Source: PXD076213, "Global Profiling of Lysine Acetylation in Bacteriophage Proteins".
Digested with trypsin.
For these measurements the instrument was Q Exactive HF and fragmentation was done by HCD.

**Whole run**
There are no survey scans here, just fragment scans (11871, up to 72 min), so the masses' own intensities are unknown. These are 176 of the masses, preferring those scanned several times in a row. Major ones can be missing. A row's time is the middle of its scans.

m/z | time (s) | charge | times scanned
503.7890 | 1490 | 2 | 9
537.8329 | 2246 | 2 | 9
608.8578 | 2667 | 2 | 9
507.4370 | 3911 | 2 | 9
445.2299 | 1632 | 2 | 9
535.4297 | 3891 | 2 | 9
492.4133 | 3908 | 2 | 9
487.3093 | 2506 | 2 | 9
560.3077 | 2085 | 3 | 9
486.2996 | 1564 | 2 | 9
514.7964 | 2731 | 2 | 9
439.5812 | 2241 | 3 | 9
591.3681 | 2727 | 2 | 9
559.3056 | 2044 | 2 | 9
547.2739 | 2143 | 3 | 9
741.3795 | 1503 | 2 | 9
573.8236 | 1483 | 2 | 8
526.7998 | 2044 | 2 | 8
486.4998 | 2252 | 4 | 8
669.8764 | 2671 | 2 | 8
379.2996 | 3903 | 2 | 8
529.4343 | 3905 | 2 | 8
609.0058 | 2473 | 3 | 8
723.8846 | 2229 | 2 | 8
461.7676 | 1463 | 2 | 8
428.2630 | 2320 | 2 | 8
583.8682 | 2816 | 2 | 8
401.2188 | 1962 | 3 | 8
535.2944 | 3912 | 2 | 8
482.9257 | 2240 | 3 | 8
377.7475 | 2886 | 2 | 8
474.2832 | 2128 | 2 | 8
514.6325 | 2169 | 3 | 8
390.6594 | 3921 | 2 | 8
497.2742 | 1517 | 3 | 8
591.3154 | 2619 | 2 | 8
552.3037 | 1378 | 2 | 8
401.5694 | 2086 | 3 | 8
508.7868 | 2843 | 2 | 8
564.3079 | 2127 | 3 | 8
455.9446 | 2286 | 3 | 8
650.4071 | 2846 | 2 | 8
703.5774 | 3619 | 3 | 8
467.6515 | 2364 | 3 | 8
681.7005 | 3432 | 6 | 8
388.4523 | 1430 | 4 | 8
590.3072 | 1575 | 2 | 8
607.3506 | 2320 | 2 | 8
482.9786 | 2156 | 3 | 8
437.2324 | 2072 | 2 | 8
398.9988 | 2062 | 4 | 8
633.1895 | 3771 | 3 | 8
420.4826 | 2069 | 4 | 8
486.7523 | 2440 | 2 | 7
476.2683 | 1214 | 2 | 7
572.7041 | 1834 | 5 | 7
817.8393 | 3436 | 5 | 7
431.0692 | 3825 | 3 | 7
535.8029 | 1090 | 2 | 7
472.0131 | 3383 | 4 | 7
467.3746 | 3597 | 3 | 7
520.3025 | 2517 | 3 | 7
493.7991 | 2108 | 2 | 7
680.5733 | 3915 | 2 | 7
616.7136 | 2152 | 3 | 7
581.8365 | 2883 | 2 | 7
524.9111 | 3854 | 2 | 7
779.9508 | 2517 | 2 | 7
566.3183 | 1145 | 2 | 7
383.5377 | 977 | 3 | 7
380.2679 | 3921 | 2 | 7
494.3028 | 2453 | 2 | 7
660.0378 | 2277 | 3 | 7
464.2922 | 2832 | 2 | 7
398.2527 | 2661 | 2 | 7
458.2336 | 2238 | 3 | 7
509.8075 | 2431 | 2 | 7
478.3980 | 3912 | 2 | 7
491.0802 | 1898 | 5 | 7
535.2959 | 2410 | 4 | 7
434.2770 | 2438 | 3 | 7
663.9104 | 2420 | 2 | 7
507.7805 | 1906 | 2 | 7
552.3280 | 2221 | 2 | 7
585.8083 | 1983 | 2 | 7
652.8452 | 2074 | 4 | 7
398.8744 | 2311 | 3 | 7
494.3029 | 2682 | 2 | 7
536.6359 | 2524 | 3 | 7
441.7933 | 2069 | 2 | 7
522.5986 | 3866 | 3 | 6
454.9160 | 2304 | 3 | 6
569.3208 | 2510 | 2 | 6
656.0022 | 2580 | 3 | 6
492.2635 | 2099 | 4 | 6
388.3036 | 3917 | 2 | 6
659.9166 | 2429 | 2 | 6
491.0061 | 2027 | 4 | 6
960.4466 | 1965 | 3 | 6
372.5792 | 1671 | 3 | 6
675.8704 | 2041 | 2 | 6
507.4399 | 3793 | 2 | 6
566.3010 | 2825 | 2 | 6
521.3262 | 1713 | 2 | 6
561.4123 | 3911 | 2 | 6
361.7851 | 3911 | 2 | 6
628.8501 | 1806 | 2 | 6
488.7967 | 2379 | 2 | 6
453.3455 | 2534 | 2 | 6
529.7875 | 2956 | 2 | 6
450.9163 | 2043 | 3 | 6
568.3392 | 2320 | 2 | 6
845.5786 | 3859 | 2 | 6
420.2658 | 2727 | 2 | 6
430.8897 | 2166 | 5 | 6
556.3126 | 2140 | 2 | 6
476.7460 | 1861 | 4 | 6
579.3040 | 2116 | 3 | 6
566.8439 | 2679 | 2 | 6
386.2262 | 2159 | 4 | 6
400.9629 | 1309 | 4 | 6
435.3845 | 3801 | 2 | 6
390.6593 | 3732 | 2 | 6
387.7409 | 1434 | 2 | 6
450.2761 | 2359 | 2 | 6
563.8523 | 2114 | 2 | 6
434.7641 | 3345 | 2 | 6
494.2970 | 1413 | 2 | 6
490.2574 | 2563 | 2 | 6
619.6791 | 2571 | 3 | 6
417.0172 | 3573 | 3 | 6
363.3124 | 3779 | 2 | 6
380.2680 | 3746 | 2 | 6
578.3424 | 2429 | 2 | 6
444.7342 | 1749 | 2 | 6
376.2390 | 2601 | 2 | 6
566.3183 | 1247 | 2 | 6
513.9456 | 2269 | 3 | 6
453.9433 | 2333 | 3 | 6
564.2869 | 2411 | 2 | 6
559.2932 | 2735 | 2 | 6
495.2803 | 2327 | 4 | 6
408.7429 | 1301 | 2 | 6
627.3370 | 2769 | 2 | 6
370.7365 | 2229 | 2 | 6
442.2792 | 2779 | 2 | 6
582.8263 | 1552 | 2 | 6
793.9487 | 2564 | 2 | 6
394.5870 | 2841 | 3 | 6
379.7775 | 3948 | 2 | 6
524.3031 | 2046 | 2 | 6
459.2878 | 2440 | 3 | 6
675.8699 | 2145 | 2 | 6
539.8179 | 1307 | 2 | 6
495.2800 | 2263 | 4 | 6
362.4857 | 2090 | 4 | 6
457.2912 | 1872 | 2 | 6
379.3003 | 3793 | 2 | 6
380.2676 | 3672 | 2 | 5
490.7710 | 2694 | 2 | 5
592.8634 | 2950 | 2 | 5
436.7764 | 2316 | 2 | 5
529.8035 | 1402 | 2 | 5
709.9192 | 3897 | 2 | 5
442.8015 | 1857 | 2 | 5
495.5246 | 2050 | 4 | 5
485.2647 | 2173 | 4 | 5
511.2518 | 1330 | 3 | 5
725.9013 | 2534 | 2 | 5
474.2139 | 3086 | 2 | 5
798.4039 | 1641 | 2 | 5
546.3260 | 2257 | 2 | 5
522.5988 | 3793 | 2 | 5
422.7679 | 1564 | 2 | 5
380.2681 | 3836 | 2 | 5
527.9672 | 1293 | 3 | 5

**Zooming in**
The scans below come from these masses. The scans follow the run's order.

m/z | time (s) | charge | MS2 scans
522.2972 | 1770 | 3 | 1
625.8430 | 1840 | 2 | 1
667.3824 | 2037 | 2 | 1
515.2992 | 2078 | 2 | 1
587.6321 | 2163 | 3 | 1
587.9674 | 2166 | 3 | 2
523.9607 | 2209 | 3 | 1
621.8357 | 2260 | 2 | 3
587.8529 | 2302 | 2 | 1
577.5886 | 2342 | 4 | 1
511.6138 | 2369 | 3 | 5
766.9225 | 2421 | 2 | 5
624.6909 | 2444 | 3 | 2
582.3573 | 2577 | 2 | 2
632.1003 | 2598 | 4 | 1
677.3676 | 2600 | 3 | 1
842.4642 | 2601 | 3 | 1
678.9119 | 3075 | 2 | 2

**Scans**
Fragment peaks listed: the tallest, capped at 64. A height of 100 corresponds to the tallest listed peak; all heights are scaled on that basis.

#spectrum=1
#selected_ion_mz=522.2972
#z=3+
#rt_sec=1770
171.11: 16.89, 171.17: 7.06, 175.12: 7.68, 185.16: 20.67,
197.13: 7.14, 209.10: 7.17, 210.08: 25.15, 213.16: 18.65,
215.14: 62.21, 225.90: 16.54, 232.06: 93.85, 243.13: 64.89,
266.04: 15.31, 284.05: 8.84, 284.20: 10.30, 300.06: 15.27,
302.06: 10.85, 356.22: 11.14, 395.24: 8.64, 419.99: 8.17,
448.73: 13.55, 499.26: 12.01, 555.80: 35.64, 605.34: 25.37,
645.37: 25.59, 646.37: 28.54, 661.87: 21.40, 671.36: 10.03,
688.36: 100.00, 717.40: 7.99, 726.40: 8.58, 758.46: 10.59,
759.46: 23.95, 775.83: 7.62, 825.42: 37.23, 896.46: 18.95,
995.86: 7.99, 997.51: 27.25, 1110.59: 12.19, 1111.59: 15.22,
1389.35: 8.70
Labelled peaks: 175.12: y1, 185.16: internal-LV-28, 209.10: internal-AH, 213.16: internal-LV, 215.14: a2, 243.13: b2, 356.22: b3, 448.73: y8(2+), 499.26: y9(2+), 555.80: y10(2+), 605.34: y11(2+), 661.87: y12(2+), 688.36: y6, 717.40: y13-18(2+), 726.40: y13(2+), 825.42: y7, 896.46: y8, 997.51: y9, 1110.59: y10, 1111.59: y10+i
Candidates:
1. IELVLTAHPTEVSR [99%]

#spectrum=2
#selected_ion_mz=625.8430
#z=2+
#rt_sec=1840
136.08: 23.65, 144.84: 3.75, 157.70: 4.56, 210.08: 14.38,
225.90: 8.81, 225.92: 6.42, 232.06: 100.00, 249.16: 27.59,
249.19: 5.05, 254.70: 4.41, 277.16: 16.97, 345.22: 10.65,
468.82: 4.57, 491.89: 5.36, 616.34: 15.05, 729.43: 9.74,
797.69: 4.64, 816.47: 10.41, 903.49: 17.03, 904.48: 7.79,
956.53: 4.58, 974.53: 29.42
Labelled peaks: 136.08: Imm-Y, 249.16: a2, 277.16: b2, 345.22: y3, 616.34: y6, 729.43: y7, 816.47: y8, 903.49: y9, 956.53: y10-18, 974.53: y10
Candidates:
1. YLASSLGVDGIR [99%]

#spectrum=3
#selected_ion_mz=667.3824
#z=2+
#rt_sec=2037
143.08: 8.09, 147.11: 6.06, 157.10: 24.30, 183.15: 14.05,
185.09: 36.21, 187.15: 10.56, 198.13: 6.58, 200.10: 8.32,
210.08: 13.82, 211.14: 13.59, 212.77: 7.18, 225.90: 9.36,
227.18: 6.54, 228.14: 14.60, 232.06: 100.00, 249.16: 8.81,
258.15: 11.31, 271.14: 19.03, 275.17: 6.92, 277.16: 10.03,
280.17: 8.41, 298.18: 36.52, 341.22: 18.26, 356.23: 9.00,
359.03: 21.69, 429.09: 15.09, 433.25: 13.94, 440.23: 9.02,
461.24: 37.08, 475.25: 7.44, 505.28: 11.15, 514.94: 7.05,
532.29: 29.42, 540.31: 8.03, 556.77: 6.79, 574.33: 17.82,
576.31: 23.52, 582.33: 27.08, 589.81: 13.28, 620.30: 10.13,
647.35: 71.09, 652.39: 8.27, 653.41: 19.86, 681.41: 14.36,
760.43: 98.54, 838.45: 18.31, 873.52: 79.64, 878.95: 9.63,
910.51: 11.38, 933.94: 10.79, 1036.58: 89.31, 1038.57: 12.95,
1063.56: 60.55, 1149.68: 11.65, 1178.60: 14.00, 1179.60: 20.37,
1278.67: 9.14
Labelled peaks: 157.10: a2, 183.15: internal-PI-28, 185.09: b2, 211.14: internal-PI, 227.18: internal-IL, 249.16: internal-IY-28, 277.16: internal-IY, 280.17: b3-18, 298.18: b3, 433.25: a4, 461.24: b4, 505.28: y4, 574.33: b5, 576.31: y5, 647.35: y6, 760.43: y7, 873.52: y8, 1036.58: y9
Candidates:
1. SPIYILAATQTR [99%]
Likely interfering peptide: AAQIGVAIVDPQGEIVAGHR/3 at m/z 667.70, with 143.08: b2, 271.14: b3, 838.45: y8, 1063.56: y10, 1178.60: y11

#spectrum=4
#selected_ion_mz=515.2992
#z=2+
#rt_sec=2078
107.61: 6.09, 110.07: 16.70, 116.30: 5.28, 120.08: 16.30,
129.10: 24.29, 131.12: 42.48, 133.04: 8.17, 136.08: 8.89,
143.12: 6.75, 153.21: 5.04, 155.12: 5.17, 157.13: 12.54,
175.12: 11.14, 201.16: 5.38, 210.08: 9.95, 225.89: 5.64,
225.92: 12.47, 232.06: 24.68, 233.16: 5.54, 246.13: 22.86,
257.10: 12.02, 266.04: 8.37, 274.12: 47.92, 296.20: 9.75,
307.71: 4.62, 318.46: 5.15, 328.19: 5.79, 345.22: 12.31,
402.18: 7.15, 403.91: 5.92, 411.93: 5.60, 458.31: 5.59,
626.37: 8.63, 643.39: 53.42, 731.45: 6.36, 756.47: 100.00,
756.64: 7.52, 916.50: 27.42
Labelled peaks: 133.04: Imm-C(cam), 175.12: y1, 246.13: a2, 274.12: b2, 328.19: y3-17, 345.22: y3, 402.18: internal-C[+57.0215]LQ, 458.31: y4, 626.37: y6-17, 643.39: y6, 756.47: y7, 916.50: y8
Candidates:
1. LC[+57.0215]LQGLGLR [98%]

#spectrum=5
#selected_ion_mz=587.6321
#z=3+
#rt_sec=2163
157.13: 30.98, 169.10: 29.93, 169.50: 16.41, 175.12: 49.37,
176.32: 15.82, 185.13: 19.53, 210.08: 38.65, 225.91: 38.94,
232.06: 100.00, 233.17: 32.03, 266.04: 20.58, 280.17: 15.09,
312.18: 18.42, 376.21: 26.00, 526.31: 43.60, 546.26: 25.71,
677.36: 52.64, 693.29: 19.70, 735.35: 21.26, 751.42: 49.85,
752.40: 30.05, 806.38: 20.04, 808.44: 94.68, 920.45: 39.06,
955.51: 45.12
Labelled peaks: 169.10: b2, 175.12: y1, 312.18: y2, 376.21: y6(2+), 526.31: y4, 546.26: b5, 693.29: b6, 751.42: y6, 806.38: b7, 808.44: y7, 955.51: y8
Candidates:
1. APYVDM[+15.9949]IFGPQTLHR [99%]

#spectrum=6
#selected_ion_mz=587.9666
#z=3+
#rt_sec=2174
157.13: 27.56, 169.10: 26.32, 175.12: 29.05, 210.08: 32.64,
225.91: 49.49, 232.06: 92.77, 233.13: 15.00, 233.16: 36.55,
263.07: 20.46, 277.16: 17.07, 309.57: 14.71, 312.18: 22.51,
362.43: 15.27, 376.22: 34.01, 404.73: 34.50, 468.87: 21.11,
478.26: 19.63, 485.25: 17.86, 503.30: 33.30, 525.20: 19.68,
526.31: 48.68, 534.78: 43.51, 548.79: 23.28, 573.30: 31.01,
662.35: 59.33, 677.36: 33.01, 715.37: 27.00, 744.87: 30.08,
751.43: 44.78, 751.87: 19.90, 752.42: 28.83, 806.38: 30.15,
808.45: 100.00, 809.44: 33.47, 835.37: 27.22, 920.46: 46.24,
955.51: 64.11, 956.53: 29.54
Labelled peaks: 169.10: b2, 175.12: y1, 312.18: y2, 376.22: y6(2+), 404.73: y7(2+), 478.26: y8(2+), 525.20: internal-YVDM[+15.9949], 526.31: y4, 715.37: y12(2+), 751.43: y6, 806.38: b7, 808.45: y7, 955.51: y8
Candidates:
1. APYVDM[+15.9949]IFGPQTLHR via the M+1 peak [99%]

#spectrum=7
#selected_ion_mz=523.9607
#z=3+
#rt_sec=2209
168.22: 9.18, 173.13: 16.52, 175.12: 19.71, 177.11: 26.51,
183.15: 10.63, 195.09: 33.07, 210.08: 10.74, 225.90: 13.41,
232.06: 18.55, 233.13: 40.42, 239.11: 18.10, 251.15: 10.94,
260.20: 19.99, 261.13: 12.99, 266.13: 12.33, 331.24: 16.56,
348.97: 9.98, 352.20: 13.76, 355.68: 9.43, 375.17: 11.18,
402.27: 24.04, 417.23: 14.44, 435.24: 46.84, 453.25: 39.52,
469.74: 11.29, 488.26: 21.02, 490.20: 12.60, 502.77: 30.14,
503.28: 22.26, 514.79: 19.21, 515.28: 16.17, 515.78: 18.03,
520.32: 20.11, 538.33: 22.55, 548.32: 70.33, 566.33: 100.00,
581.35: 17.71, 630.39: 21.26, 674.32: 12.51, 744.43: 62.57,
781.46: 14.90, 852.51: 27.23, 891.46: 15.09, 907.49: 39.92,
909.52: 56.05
Labelled peaks: 233.13: internal-PY-28, 239.11: b2, 260.20: y2, 261.13: internal-PY, 331.24: y3, 352.20: b3, 375.17: internal-PYN, 402.27: y4, 435.24: b4-18, 453.25: b4, 490.20: internal-PYND, 502.77: y9(2+), 538.33: a5, 548.32: b5-18, 566.33: b5, 630.39: y6, 674.32: internal-PYNDIA, 744.43: y7, 907.49: y8
Candidates:
1. HTLTLPYNDIAALK [99%]

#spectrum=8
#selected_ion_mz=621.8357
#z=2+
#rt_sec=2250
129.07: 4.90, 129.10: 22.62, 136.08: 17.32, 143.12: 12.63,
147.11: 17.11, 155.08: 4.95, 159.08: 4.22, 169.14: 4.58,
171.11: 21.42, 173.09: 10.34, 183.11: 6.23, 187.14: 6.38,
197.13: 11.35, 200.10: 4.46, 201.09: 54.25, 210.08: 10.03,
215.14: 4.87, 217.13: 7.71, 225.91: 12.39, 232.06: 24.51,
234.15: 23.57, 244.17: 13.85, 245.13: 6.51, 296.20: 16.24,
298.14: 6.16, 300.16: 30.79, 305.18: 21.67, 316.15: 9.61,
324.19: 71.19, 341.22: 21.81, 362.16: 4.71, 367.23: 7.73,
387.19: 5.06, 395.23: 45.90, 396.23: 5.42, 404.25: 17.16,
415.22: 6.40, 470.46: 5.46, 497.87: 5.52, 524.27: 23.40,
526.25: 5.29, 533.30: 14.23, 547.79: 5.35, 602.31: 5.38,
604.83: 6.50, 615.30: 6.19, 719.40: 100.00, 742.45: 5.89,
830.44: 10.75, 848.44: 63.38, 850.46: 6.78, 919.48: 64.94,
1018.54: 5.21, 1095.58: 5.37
Labelled peaks: 129.10: y1-18, 143.12: internal-VA-28, 147.11: y1, 159.08: internal-AS, 171.11: internal-VA, 173.09: internal-AE-28, 197.13: a2, 201.09: internal-AE, 234.15: y2, 296.20: a3, 298.14: internal-EVS-18, 300.16: internal-VAE, 305.18: y3, 316.15: internal-EVS, 324.19: b3, 387.19: internal-AEVS, 395.23: b4, 404.25: y4, 415.22: internal-VSEV, 524.27: b5, 533.30: y5, 602.31: y6-18, 719.40: y7, 830.44: y8-18, 848.44: y8, 919.48: y9, 1018.54: y10
Candidates:
1. [-17.0265]-QIVAEVSEVASK [99%]

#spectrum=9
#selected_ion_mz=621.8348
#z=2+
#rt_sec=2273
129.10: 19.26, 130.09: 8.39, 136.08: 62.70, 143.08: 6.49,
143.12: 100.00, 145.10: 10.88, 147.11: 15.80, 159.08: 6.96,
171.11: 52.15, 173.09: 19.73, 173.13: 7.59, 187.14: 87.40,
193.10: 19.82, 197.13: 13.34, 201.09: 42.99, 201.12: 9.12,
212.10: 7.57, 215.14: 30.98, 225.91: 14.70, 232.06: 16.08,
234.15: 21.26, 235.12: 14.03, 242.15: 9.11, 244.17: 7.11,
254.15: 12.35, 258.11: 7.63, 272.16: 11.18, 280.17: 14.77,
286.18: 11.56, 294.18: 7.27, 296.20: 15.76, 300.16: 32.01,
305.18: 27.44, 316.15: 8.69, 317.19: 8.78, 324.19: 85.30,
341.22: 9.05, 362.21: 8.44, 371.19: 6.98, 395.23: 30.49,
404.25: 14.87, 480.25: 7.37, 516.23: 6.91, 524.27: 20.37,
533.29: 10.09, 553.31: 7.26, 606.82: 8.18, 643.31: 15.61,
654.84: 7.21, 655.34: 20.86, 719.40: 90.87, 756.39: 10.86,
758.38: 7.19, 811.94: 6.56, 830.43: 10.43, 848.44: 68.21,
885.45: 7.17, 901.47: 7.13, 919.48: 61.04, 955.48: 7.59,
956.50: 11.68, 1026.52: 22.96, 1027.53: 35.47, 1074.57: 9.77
Same precursor as scan 8 and at about the same time. Recurring here: that scan's y1, y2, y3, y4, y5, y7, y8 and y9.
Labelled peaks: 129.10: y1-18, 130.09: y1-17, 147.11: y1, 197.13: a2, 234.15: y2, 296.20: a3, 300.16: internal-VAE, 305.18: y3, 316.15: internal-EVS, 324.19: b3, 395.23: b4, 404.25: y4, 524.27: b5, 533.29: y5, 719.40: y7, 830.43: y8-18, 848.44: y8, 901.47: y9-18, 919.48: y9
Candidates:
1. [-17.0265]-QIVAEVSEVASK [99%]
Likely interfering peptide: TLAAQLYGEFK/2 at m/z 620.83, with 215.14: b2, 286.18: b3, 294.18: y2, 480.25: y4, 643.31: y5, 1026.52: y9

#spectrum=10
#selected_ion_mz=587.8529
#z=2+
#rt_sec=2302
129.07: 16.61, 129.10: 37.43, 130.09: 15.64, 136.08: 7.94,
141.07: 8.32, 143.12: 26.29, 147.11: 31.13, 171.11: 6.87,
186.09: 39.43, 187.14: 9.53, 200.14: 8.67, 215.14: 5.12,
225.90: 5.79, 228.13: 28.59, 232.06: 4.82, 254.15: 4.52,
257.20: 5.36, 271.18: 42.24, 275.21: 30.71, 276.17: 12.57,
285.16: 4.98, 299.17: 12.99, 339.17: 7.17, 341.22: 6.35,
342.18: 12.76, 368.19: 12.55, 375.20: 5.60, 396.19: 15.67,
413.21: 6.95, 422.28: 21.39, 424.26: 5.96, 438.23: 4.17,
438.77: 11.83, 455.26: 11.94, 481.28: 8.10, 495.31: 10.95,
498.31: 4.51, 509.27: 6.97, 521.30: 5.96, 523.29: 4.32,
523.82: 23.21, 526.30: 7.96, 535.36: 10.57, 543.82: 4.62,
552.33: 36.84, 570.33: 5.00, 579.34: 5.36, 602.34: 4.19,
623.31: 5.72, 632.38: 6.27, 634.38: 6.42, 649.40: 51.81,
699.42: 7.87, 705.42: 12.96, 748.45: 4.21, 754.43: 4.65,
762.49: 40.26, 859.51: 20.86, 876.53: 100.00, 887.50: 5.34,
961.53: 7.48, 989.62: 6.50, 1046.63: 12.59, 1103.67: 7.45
Labelled peaks: 129.07: b2, 129.10: y1-18, 130.09: y1-17, 143.12: internal-GL-28, 147.11: y1, 171.11: internal-GL, 186.09: b3, 200.14: internal-LN-28, 228.13: internal-LN, 257.20: y2-18, 271.18: a4, 275.21: y2, 276.17: internal-FK, 285.16: internal-GLN, 299.17: b4, 341.22: internal-LNI, 342.18: internal-NIN, 375.20: internal-NLF, 396.19: b5-17, 413.21: b5, 422.28: y3, 438.77: y7(2+), 455.26: internal-LNIN, 495.31: y8(2+), 498.31: a6, 509.27: b6-17, 523.82: y9(2+), 526.30: b6, 535.36: y4, 543.82: y10-17(2+), 552.33: y10(2+), 579.34: precursor-17(2+), 623.31: b7-17, 632.38: y5-17, 649.40: y5, 762.49: y6, 859.51: y7-17, 876.53: y7, 989.62: y8, 1046.63: y9, 1103.67: y10
Candidates:
1. AGGLNINLFKK [99%]

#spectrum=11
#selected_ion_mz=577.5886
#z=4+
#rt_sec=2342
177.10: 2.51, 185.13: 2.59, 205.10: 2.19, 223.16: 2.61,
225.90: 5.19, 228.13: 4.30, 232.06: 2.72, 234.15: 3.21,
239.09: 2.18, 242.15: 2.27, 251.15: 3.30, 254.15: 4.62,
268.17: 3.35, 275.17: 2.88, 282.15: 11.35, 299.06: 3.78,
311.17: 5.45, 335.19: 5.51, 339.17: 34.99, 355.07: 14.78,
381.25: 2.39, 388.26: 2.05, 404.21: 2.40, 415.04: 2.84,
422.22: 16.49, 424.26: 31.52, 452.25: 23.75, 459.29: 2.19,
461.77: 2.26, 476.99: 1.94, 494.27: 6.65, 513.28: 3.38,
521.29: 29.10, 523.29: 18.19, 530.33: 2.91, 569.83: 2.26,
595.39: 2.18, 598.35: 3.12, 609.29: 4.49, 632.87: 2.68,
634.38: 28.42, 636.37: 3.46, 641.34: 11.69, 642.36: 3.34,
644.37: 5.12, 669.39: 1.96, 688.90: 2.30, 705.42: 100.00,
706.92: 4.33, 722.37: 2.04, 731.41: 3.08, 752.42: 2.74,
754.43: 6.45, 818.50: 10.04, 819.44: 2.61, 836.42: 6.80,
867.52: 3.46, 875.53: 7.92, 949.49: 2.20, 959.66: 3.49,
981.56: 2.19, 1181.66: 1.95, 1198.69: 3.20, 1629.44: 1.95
Labelled peaks: 223.16: a2, 251.15: b2, 275.17: y2, 459.29: y4, 494.27: b5, 530.33: y5, 641.34: b6, 644.37: y6, 688.90: b13(2+), 731.41: y7, 754.43: b7, 867.52: b8, 981.56: b9, 1181.66: y12-17, 1198.69: y12
Candidates:
1. HISGVFLLNKPLGLSSNAALQK [90%]

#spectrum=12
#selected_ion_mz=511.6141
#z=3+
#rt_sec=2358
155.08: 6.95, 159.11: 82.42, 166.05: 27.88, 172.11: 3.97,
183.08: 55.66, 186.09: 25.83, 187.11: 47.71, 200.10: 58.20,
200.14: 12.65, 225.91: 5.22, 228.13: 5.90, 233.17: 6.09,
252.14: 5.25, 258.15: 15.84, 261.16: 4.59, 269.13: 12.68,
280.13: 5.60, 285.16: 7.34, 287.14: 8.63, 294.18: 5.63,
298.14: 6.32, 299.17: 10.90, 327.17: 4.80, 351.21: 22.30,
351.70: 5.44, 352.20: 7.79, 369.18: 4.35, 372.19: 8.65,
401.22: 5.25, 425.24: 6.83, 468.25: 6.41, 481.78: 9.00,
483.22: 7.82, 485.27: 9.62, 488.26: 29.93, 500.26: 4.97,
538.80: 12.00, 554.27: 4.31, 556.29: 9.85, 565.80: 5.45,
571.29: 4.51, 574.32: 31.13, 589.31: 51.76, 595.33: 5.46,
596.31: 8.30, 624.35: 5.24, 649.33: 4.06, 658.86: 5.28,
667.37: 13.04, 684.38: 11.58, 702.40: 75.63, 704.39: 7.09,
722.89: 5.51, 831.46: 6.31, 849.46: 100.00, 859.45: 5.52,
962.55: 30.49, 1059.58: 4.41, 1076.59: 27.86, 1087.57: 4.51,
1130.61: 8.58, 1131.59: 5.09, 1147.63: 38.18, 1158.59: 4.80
Labelled peaks: 159.11: internal-SV-28, 172.11: a2, 183.08: b2-17, 186.09: internal-AN, 187.11: internal-SV, 200.10: b2, 200.14: internal-NL-28, 228.13: internal-NL, 233.17: internal-LF-28, 258.15: internal-SVA, 261.16: internal-LF, 269.13: b3-18, 285.16: internal-VAN, 287.14: b3, 294.18: y2, 299.17: internal-ANL, 351.21: y3, 351.70: y6(2+), 369.18: b4-17, 372.19: internal-SVAN, 425.24: y7(2+), 481.78: y8(2+), 488.26: y4, 538.80: y9(2+), 565.80: y10-17(2+), 571.29: b6, 574.32: y10(2+), 589.31: y5, 658.86: y12-17(2+), 667.37: y12(2+), 684.38: b7, 702.40: y6, 722.89: y13-17(2+), 831.46: y7-18, 849.46: y7, 962.55: y8, 1076.59: y9, 1130.61: y10-17, 1147.63: y10
Candidates:
1. AQSVANLFLTHGFK [99%]

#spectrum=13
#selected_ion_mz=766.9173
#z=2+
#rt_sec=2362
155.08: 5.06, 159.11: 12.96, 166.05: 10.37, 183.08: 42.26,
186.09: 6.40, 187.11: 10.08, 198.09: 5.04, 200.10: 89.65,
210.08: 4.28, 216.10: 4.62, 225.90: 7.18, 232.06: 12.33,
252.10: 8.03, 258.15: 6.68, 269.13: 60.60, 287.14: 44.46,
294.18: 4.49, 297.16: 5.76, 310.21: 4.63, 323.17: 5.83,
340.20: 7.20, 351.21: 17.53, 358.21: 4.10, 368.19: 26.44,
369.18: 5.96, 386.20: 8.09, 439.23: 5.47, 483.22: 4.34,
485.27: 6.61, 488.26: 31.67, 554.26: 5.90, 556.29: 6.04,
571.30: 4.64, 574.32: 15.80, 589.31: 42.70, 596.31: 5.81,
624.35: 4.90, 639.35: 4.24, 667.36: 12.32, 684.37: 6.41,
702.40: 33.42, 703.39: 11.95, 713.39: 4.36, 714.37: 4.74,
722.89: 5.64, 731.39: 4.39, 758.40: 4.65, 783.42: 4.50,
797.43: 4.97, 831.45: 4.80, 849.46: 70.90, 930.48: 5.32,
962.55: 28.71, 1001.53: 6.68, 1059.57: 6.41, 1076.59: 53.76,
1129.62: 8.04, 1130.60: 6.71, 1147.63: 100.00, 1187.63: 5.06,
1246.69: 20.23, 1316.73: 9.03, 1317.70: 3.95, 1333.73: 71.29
Same neutral mass as scan 12, at another charge and at about the same time. Recurring here: that scan's y5, y6, y7, y8, y9, y10, y10(2+) and y12(2+).
Labelled peaks: 159.11: internal-SV-28, 183.08: b2-17, 186.09: internal-AN, 187.11: internal-SV, 198.09: internal-QS-18, 200.10: b2, 216.10: internal-QS, 258.15: internal-SVA, 269.13: b3-18, 287.14: b3, 294.18: y2, 358.21: a4, 368.19: b4-18, 369.18: b4-17, 386.20: b4, 439.23: b5-18, 488.26: y4, 554.26: b6-17, 571.30: y5-18, 574.32: y10(2+), 589.31: y5, 667.36: y12(2+), 684.37: b7, 702.40: y6, 722.89: y13-17(2+), 731.39: y13(2+), 758.40: precursor-17(2+), 849.46: y7, 962.55: y8, 1059.57: y9-17, 1076.59: y9, 1129.62: y10-18, 1130.60: y10-17, 1147.63: y10, 1246.69: y11, 1333.73: y12
Candidates:
1. AQSVANLFLTHGFK [99%]

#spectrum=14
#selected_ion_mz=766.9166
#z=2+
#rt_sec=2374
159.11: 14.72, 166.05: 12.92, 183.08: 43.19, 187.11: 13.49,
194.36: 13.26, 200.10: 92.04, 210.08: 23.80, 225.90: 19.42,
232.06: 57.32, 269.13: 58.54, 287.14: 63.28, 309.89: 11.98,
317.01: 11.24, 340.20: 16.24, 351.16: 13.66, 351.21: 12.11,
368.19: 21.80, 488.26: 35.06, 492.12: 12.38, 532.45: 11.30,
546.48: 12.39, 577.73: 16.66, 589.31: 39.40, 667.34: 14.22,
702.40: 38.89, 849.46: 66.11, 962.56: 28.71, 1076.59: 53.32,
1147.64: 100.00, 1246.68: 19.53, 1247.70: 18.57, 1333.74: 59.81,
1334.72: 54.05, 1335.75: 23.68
The same precursor as scan 13 and at about the same time. Shared peaks include scan 13's y5, y6, y7, y8, y9, y10, y11 and y12.
Labelled peaks: 159.11: internal-SV-28, 183.08: b2-17, 187.11: internal-SV, 200.10: b2, 269.13: b3-18, 287.14: b3, 368.19: b4-18, 488.26: y4, 589.31: y5, 667.34: b7-17, 702.40: y6, 849.46: y7, 962.56: y8, 1076.59: y9, 1147.64: y10, 1246.68: y11, 1333.74: y12
Candidates:
1. AQSVANLFLTHGFK [99%]

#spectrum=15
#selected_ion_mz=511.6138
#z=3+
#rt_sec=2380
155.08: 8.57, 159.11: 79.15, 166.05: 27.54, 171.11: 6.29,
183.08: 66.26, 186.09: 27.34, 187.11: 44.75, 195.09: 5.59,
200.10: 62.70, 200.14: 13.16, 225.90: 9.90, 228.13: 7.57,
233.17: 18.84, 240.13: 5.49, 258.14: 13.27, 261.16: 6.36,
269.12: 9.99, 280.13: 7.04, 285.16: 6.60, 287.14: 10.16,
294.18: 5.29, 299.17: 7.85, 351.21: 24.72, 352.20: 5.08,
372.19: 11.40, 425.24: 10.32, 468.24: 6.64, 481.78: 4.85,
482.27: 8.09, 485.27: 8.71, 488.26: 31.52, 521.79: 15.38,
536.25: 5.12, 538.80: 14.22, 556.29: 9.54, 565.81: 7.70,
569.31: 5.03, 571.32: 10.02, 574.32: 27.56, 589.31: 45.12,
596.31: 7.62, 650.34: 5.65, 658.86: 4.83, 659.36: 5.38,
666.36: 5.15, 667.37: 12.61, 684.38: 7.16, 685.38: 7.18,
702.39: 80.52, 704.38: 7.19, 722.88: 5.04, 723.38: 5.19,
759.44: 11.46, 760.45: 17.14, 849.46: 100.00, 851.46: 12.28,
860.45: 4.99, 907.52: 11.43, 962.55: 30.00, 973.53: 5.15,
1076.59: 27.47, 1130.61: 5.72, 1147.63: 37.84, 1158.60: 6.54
Same neutral mass as scan 13, in a different charge state and at about the same time. Recurring here: scan 13's y5, y6, y7, y8, y9, y10, y10(2+) and y12(2+).
Labelled peaks: 159.11: internal-SV-28, 171.11: internal-VA, 183.08: b2-17, 186.09: internal-AN, 187.11: internal-SV, 195.09: internal-HG, 200.10: b2, 200.14: internal-NL-28, 228.13: internal-NL, 233.17: internal-LF-28, 240.13: internal-SVA-18, 258.14: internal-SVA, 261.16: internal-LF, 269.12: b3-18, 285.16: internal-VAN, 287.14: b3, 294.18: y2, 299.17: internal-ANL, 351.21: y3, 372.19: internal-SVAN, 425.24: y7(2+), 481.78: y8(2+), 488.26: y4, 538.80: y9(2+), 565.81: y10-17(2+), 574.32: y10(2+), 589.31: y5, 658.86: y12-17(2+), 659.36: y12-17(2+)+i, 666.36: b7-18, 667.37: y12(2+), 684.38: b7, 702.39: y6, 722.88: y13-17(2+), 723.38: y13-17(2+)+i, 849.46: y7, 962.55: y8, 1076.59: y9, 1130.61: y10-17, 1147.63: y10
Candidates:
1. AQSVANLFLTHGFK [99%]

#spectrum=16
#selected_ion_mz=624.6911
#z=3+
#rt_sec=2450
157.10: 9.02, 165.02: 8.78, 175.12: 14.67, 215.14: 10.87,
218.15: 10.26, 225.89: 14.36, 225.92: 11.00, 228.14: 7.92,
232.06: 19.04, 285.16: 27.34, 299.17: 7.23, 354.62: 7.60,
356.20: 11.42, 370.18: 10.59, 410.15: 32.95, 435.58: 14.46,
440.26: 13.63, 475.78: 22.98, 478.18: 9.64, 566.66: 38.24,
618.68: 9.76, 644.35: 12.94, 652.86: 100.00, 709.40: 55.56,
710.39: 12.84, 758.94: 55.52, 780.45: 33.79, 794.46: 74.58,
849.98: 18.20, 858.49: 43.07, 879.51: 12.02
Labelled peaks: 157.10: b2, 175.12: y1, 285.16: b3, 356.20: b4, 475.78: y7(2+), 618.68: precursor-18(3+), 644.35: y11-17(2+), 652.86: y11(2+), 709.40: y12(2+), 758.94: y13(2+), 794.46: y6, 849.98: y15-17(2+), 858.49: y15(2+)
Candidates:
1. GVQAVLPAADRFPYVIR [99%]

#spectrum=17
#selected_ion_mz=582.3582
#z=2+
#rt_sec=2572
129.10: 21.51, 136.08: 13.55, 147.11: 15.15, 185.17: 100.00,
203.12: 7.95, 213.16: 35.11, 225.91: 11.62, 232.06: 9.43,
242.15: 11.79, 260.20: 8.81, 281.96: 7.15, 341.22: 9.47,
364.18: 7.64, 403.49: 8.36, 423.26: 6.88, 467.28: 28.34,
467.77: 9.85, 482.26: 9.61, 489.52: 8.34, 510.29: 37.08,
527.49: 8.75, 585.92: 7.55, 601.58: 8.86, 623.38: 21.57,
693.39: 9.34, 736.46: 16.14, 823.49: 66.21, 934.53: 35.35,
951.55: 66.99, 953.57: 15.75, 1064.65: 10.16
Labelled peaks: 129.10: y1-18, 136.08: Imm-Y, 147.11: y1, 185.17: a2, 213.16: b2, 242.15: internal-LQ, 260.20: y2, 341.22: b3, 423.26: y3, 467.28: y8-18(2+), 467.77: y8-17(2+), 510.29: y4, 623.38: y5, 736.46: y6, 823.49: y7, 934.53: y8-17, 951.55: y8, 1064.65: y9
Candidates:
1. VLQSLISYLK [99%]

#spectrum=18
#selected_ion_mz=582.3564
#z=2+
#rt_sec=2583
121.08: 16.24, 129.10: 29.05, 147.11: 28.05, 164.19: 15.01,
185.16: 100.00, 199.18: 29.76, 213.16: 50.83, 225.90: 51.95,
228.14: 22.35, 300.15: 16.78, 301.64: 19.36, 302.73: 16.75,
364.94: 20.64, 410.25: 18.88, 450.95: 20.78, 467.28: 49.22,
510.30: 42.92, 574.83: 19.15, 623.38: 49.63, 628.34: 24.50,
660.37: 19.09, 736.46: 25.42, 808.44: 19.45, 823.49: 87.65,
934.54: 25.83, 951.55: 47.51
Same precursor as scan 17 and at about the same time. Shared peaks include scan 17's b2, y1, y4, y5, y6, y7 and y8.
Labelled peaks: 129.10: y1-18, 147.11: y1, 185.16: a2, 213.16: b2, 467.28: y8-18(2+), 510.30: y4, 623.38: y5, 736.46: y6, 823.49: y7, 951.55: y8
Candidates:
1. VLQSLISYLK [99%]

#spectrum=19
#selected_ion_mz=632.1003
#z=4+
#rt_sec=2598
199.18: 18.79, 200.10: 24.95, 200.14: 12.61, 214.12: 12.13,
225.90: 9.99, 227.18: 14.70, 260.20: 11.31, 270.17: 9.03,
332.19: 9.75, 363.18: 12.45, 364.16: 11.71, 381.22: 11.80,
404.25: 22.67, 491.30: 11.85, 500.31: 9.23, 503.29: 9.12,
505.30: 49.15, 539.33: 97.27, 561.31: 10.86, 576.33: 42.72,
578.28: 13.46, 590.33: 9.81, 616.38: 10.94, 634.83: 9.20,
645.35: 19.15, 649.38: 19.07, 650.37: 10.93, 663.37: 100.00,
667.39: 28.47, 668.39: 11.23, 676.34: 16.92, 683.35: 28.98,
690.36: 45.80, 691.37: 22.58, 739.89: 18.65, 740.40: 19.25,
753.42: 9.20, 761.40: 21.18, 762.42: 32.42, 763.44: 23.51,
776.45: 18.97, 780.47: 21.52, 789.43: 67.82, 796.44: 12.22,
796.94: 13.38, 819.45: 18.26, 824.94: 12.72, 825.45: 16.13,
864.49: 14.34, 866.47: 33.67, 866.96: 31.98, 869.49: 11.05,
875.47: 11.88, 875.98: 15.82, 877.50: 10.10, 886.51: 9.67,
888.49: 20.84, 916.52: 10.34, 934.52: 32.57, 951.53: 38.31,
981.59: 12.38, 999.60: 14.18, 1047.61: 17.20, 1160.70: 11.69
Labelled peaks: 199.18: internal-LI-28, 214.12: internal-NV, 227.18: internal-LI, 260.20: y2, 332.19: y7(2+), 364.16: internal-PEH, 404.25: y4, 505.30: y5, 561.31: b5, 576.33: y6, 590.33: internal-PEHLI, 645.35: y7-18, 649.38: y13(2+), 663.37: y7, 676.34: internal-PHNVEV, 683.35: b12(2+), 690.36: b6, 739.89: b13(2+), 740.40: b13(2+)+i, 753.42: y15-18(2+), 762.42: y15(2+), 776.45: y8, 789.43: b7, 796.44: b14(2+), 796.94: b14(2+)+i, 819.45: y16(2+), 824.94: b15(2+), 825.45: b15(2+)+i, 866.47: b16-18(2+), 866.96: b16-17(2+), 875.47: b16(2+), 875.98: b16(2+)+i, 877.50: y9, 888.49: b8, 916.52: y10-18, 934.52: y10, 1047.61: y11, 1160.70: y12
Candidates:
1. LPHNVEVVNPEHLIGTLSATGSLK [99%]
Likely interfering peptide: GAALSTFISLAGR/2 at m/z 632.36, with 200.10: b3, 616.38: y6, 763.44: y7, 864.49: y8, 951.53: y9

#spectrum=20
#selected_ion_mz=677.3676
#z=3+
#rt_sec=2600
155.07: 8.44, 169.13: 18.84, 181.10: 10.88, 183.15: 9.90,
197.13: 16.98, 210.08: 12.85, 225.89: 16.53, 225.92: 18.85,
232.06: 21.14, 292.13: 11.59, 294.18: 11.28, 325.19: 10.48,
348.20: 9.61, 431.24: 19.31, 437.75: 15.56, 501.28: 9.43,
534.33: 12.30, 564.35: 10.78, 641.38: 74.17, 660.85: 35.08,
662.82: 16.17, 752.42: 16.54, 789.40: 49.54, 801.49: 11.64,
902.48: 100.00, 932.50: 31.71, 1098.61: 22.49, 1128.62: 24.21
Labelled peaks: 197.13: a2, 292.13: internal-YQ, 294.18: y2, 348.20: internal-PLH, 431.24: y3, 641.38: y5, 752.42: y6-17, 789.40: b7, 902.48: b8, 932.50: y7, 1098.61: b10, 1128.62: y9
Candidates:
1. [-17.0265]-QLALEHNIPVYQPLHFK [90%]

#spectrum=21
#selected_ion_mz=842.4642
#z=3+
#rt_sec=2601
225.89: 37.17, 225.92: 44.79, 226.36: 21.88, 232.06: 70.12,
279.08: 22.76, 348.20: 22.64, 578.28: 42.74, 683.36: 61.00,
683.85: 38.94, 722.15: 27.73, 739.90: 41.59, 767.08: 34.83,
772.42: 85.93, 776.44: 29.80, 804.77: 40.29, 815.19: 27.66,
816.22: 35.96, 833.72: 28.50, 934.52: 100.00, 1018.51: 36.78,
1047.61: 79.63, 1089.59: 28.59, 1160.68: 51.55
Same neutral mass as scan 19, at another charge and at about the same time. The peaks in common include scan 19's b12(2+), b13(2+), y8, y10, y11 and y12.
Labelled peaks: 348.20: b3, 683.36: b12(2+), 739.90: b13(2+), 772.42: y22(3+), 776.44: y8, 804.77: y23(3+), 934.52: y10, 1047.61: y11, 1089.59: y21(2+), 1160.68: y12
Candidates:
1. LPHNVEVVNPEHLIGTLSATGSLK [60%]

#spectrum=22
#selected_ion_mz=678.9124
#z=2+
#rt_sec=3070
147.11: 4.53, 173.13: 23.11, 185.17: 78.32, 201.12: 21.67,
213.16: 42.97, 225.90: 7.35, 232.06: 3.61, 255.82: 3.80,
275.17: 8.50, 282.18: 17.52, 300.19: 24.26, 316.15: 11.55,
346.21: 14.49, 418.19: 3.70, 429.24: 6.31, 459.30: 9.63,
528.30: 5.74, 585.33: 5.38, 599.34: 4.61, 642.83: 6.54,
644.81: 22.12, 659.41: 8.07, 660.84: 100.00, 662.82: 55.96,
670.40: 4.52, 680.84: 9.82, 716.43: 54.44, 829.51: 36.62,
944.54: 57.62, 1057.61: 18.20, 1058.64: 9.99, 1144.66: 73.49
Labelled peaks: 147.11: y1, 185.17: a2, 201.12: y2-17, 213.16: b2, 275.17: y3, 282.18: b3-18, 300.19: b3, 316.15: internal-SLD, 346.21: y4, 429.24: internal-LSLD, 459.30: y5, 528.30: b5, 659.41: y7, 670.40: precursor-17(2+), 716.43: y8, 829.51: y9, 944.54: y10, 1144.66: y12
Candidates:
1. VLSLDLGSLLAGAK [99%]

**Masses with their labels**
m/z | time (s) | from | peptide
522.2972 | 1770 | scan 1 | IELVLTAHPTEVSR
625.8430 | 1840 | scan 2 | YLASSLGVDGIR
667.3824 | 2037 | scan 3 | SPIYILAATQTR
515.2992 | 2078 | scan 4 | LC[+57.0215]LQGLGLR
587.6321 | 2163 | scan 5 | APYVDM[+15.9949]IFGPQTLHR
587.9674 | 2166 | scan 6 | APYVDM[+15.9949]IFGPQTLHR via the M+1 peak
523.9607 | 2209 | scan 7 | HTLTLPYNDIAALK
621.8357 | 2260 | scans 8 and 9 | [-17.0265]-QIVAEVSEVASK
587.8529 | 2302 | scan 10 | AGGLNINLFKK
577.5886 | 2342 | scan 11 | HISGVFLLNKPLGLSSNAALQK
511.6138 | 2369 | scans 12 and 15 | AQSVANLFLTHGFK
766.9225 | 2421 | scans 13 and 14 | AQSVANLFLTHGFK
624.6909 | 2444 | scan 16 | GVQAVLPAADRFPYVIR
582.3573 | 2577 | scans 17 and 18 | VLQSLISYLK
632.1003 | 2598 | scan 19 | LPHNVEVVNPEHLIGTLSATGSLK
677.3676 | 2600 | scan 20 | [-17.0265]-QLALEHNIPVYQPLHFK
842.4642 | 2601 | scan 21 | LPHNVEVVNPEHLIGTLSATGSLK (uncertain)
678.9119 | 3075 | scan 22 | VLSLDLGSLLAGAK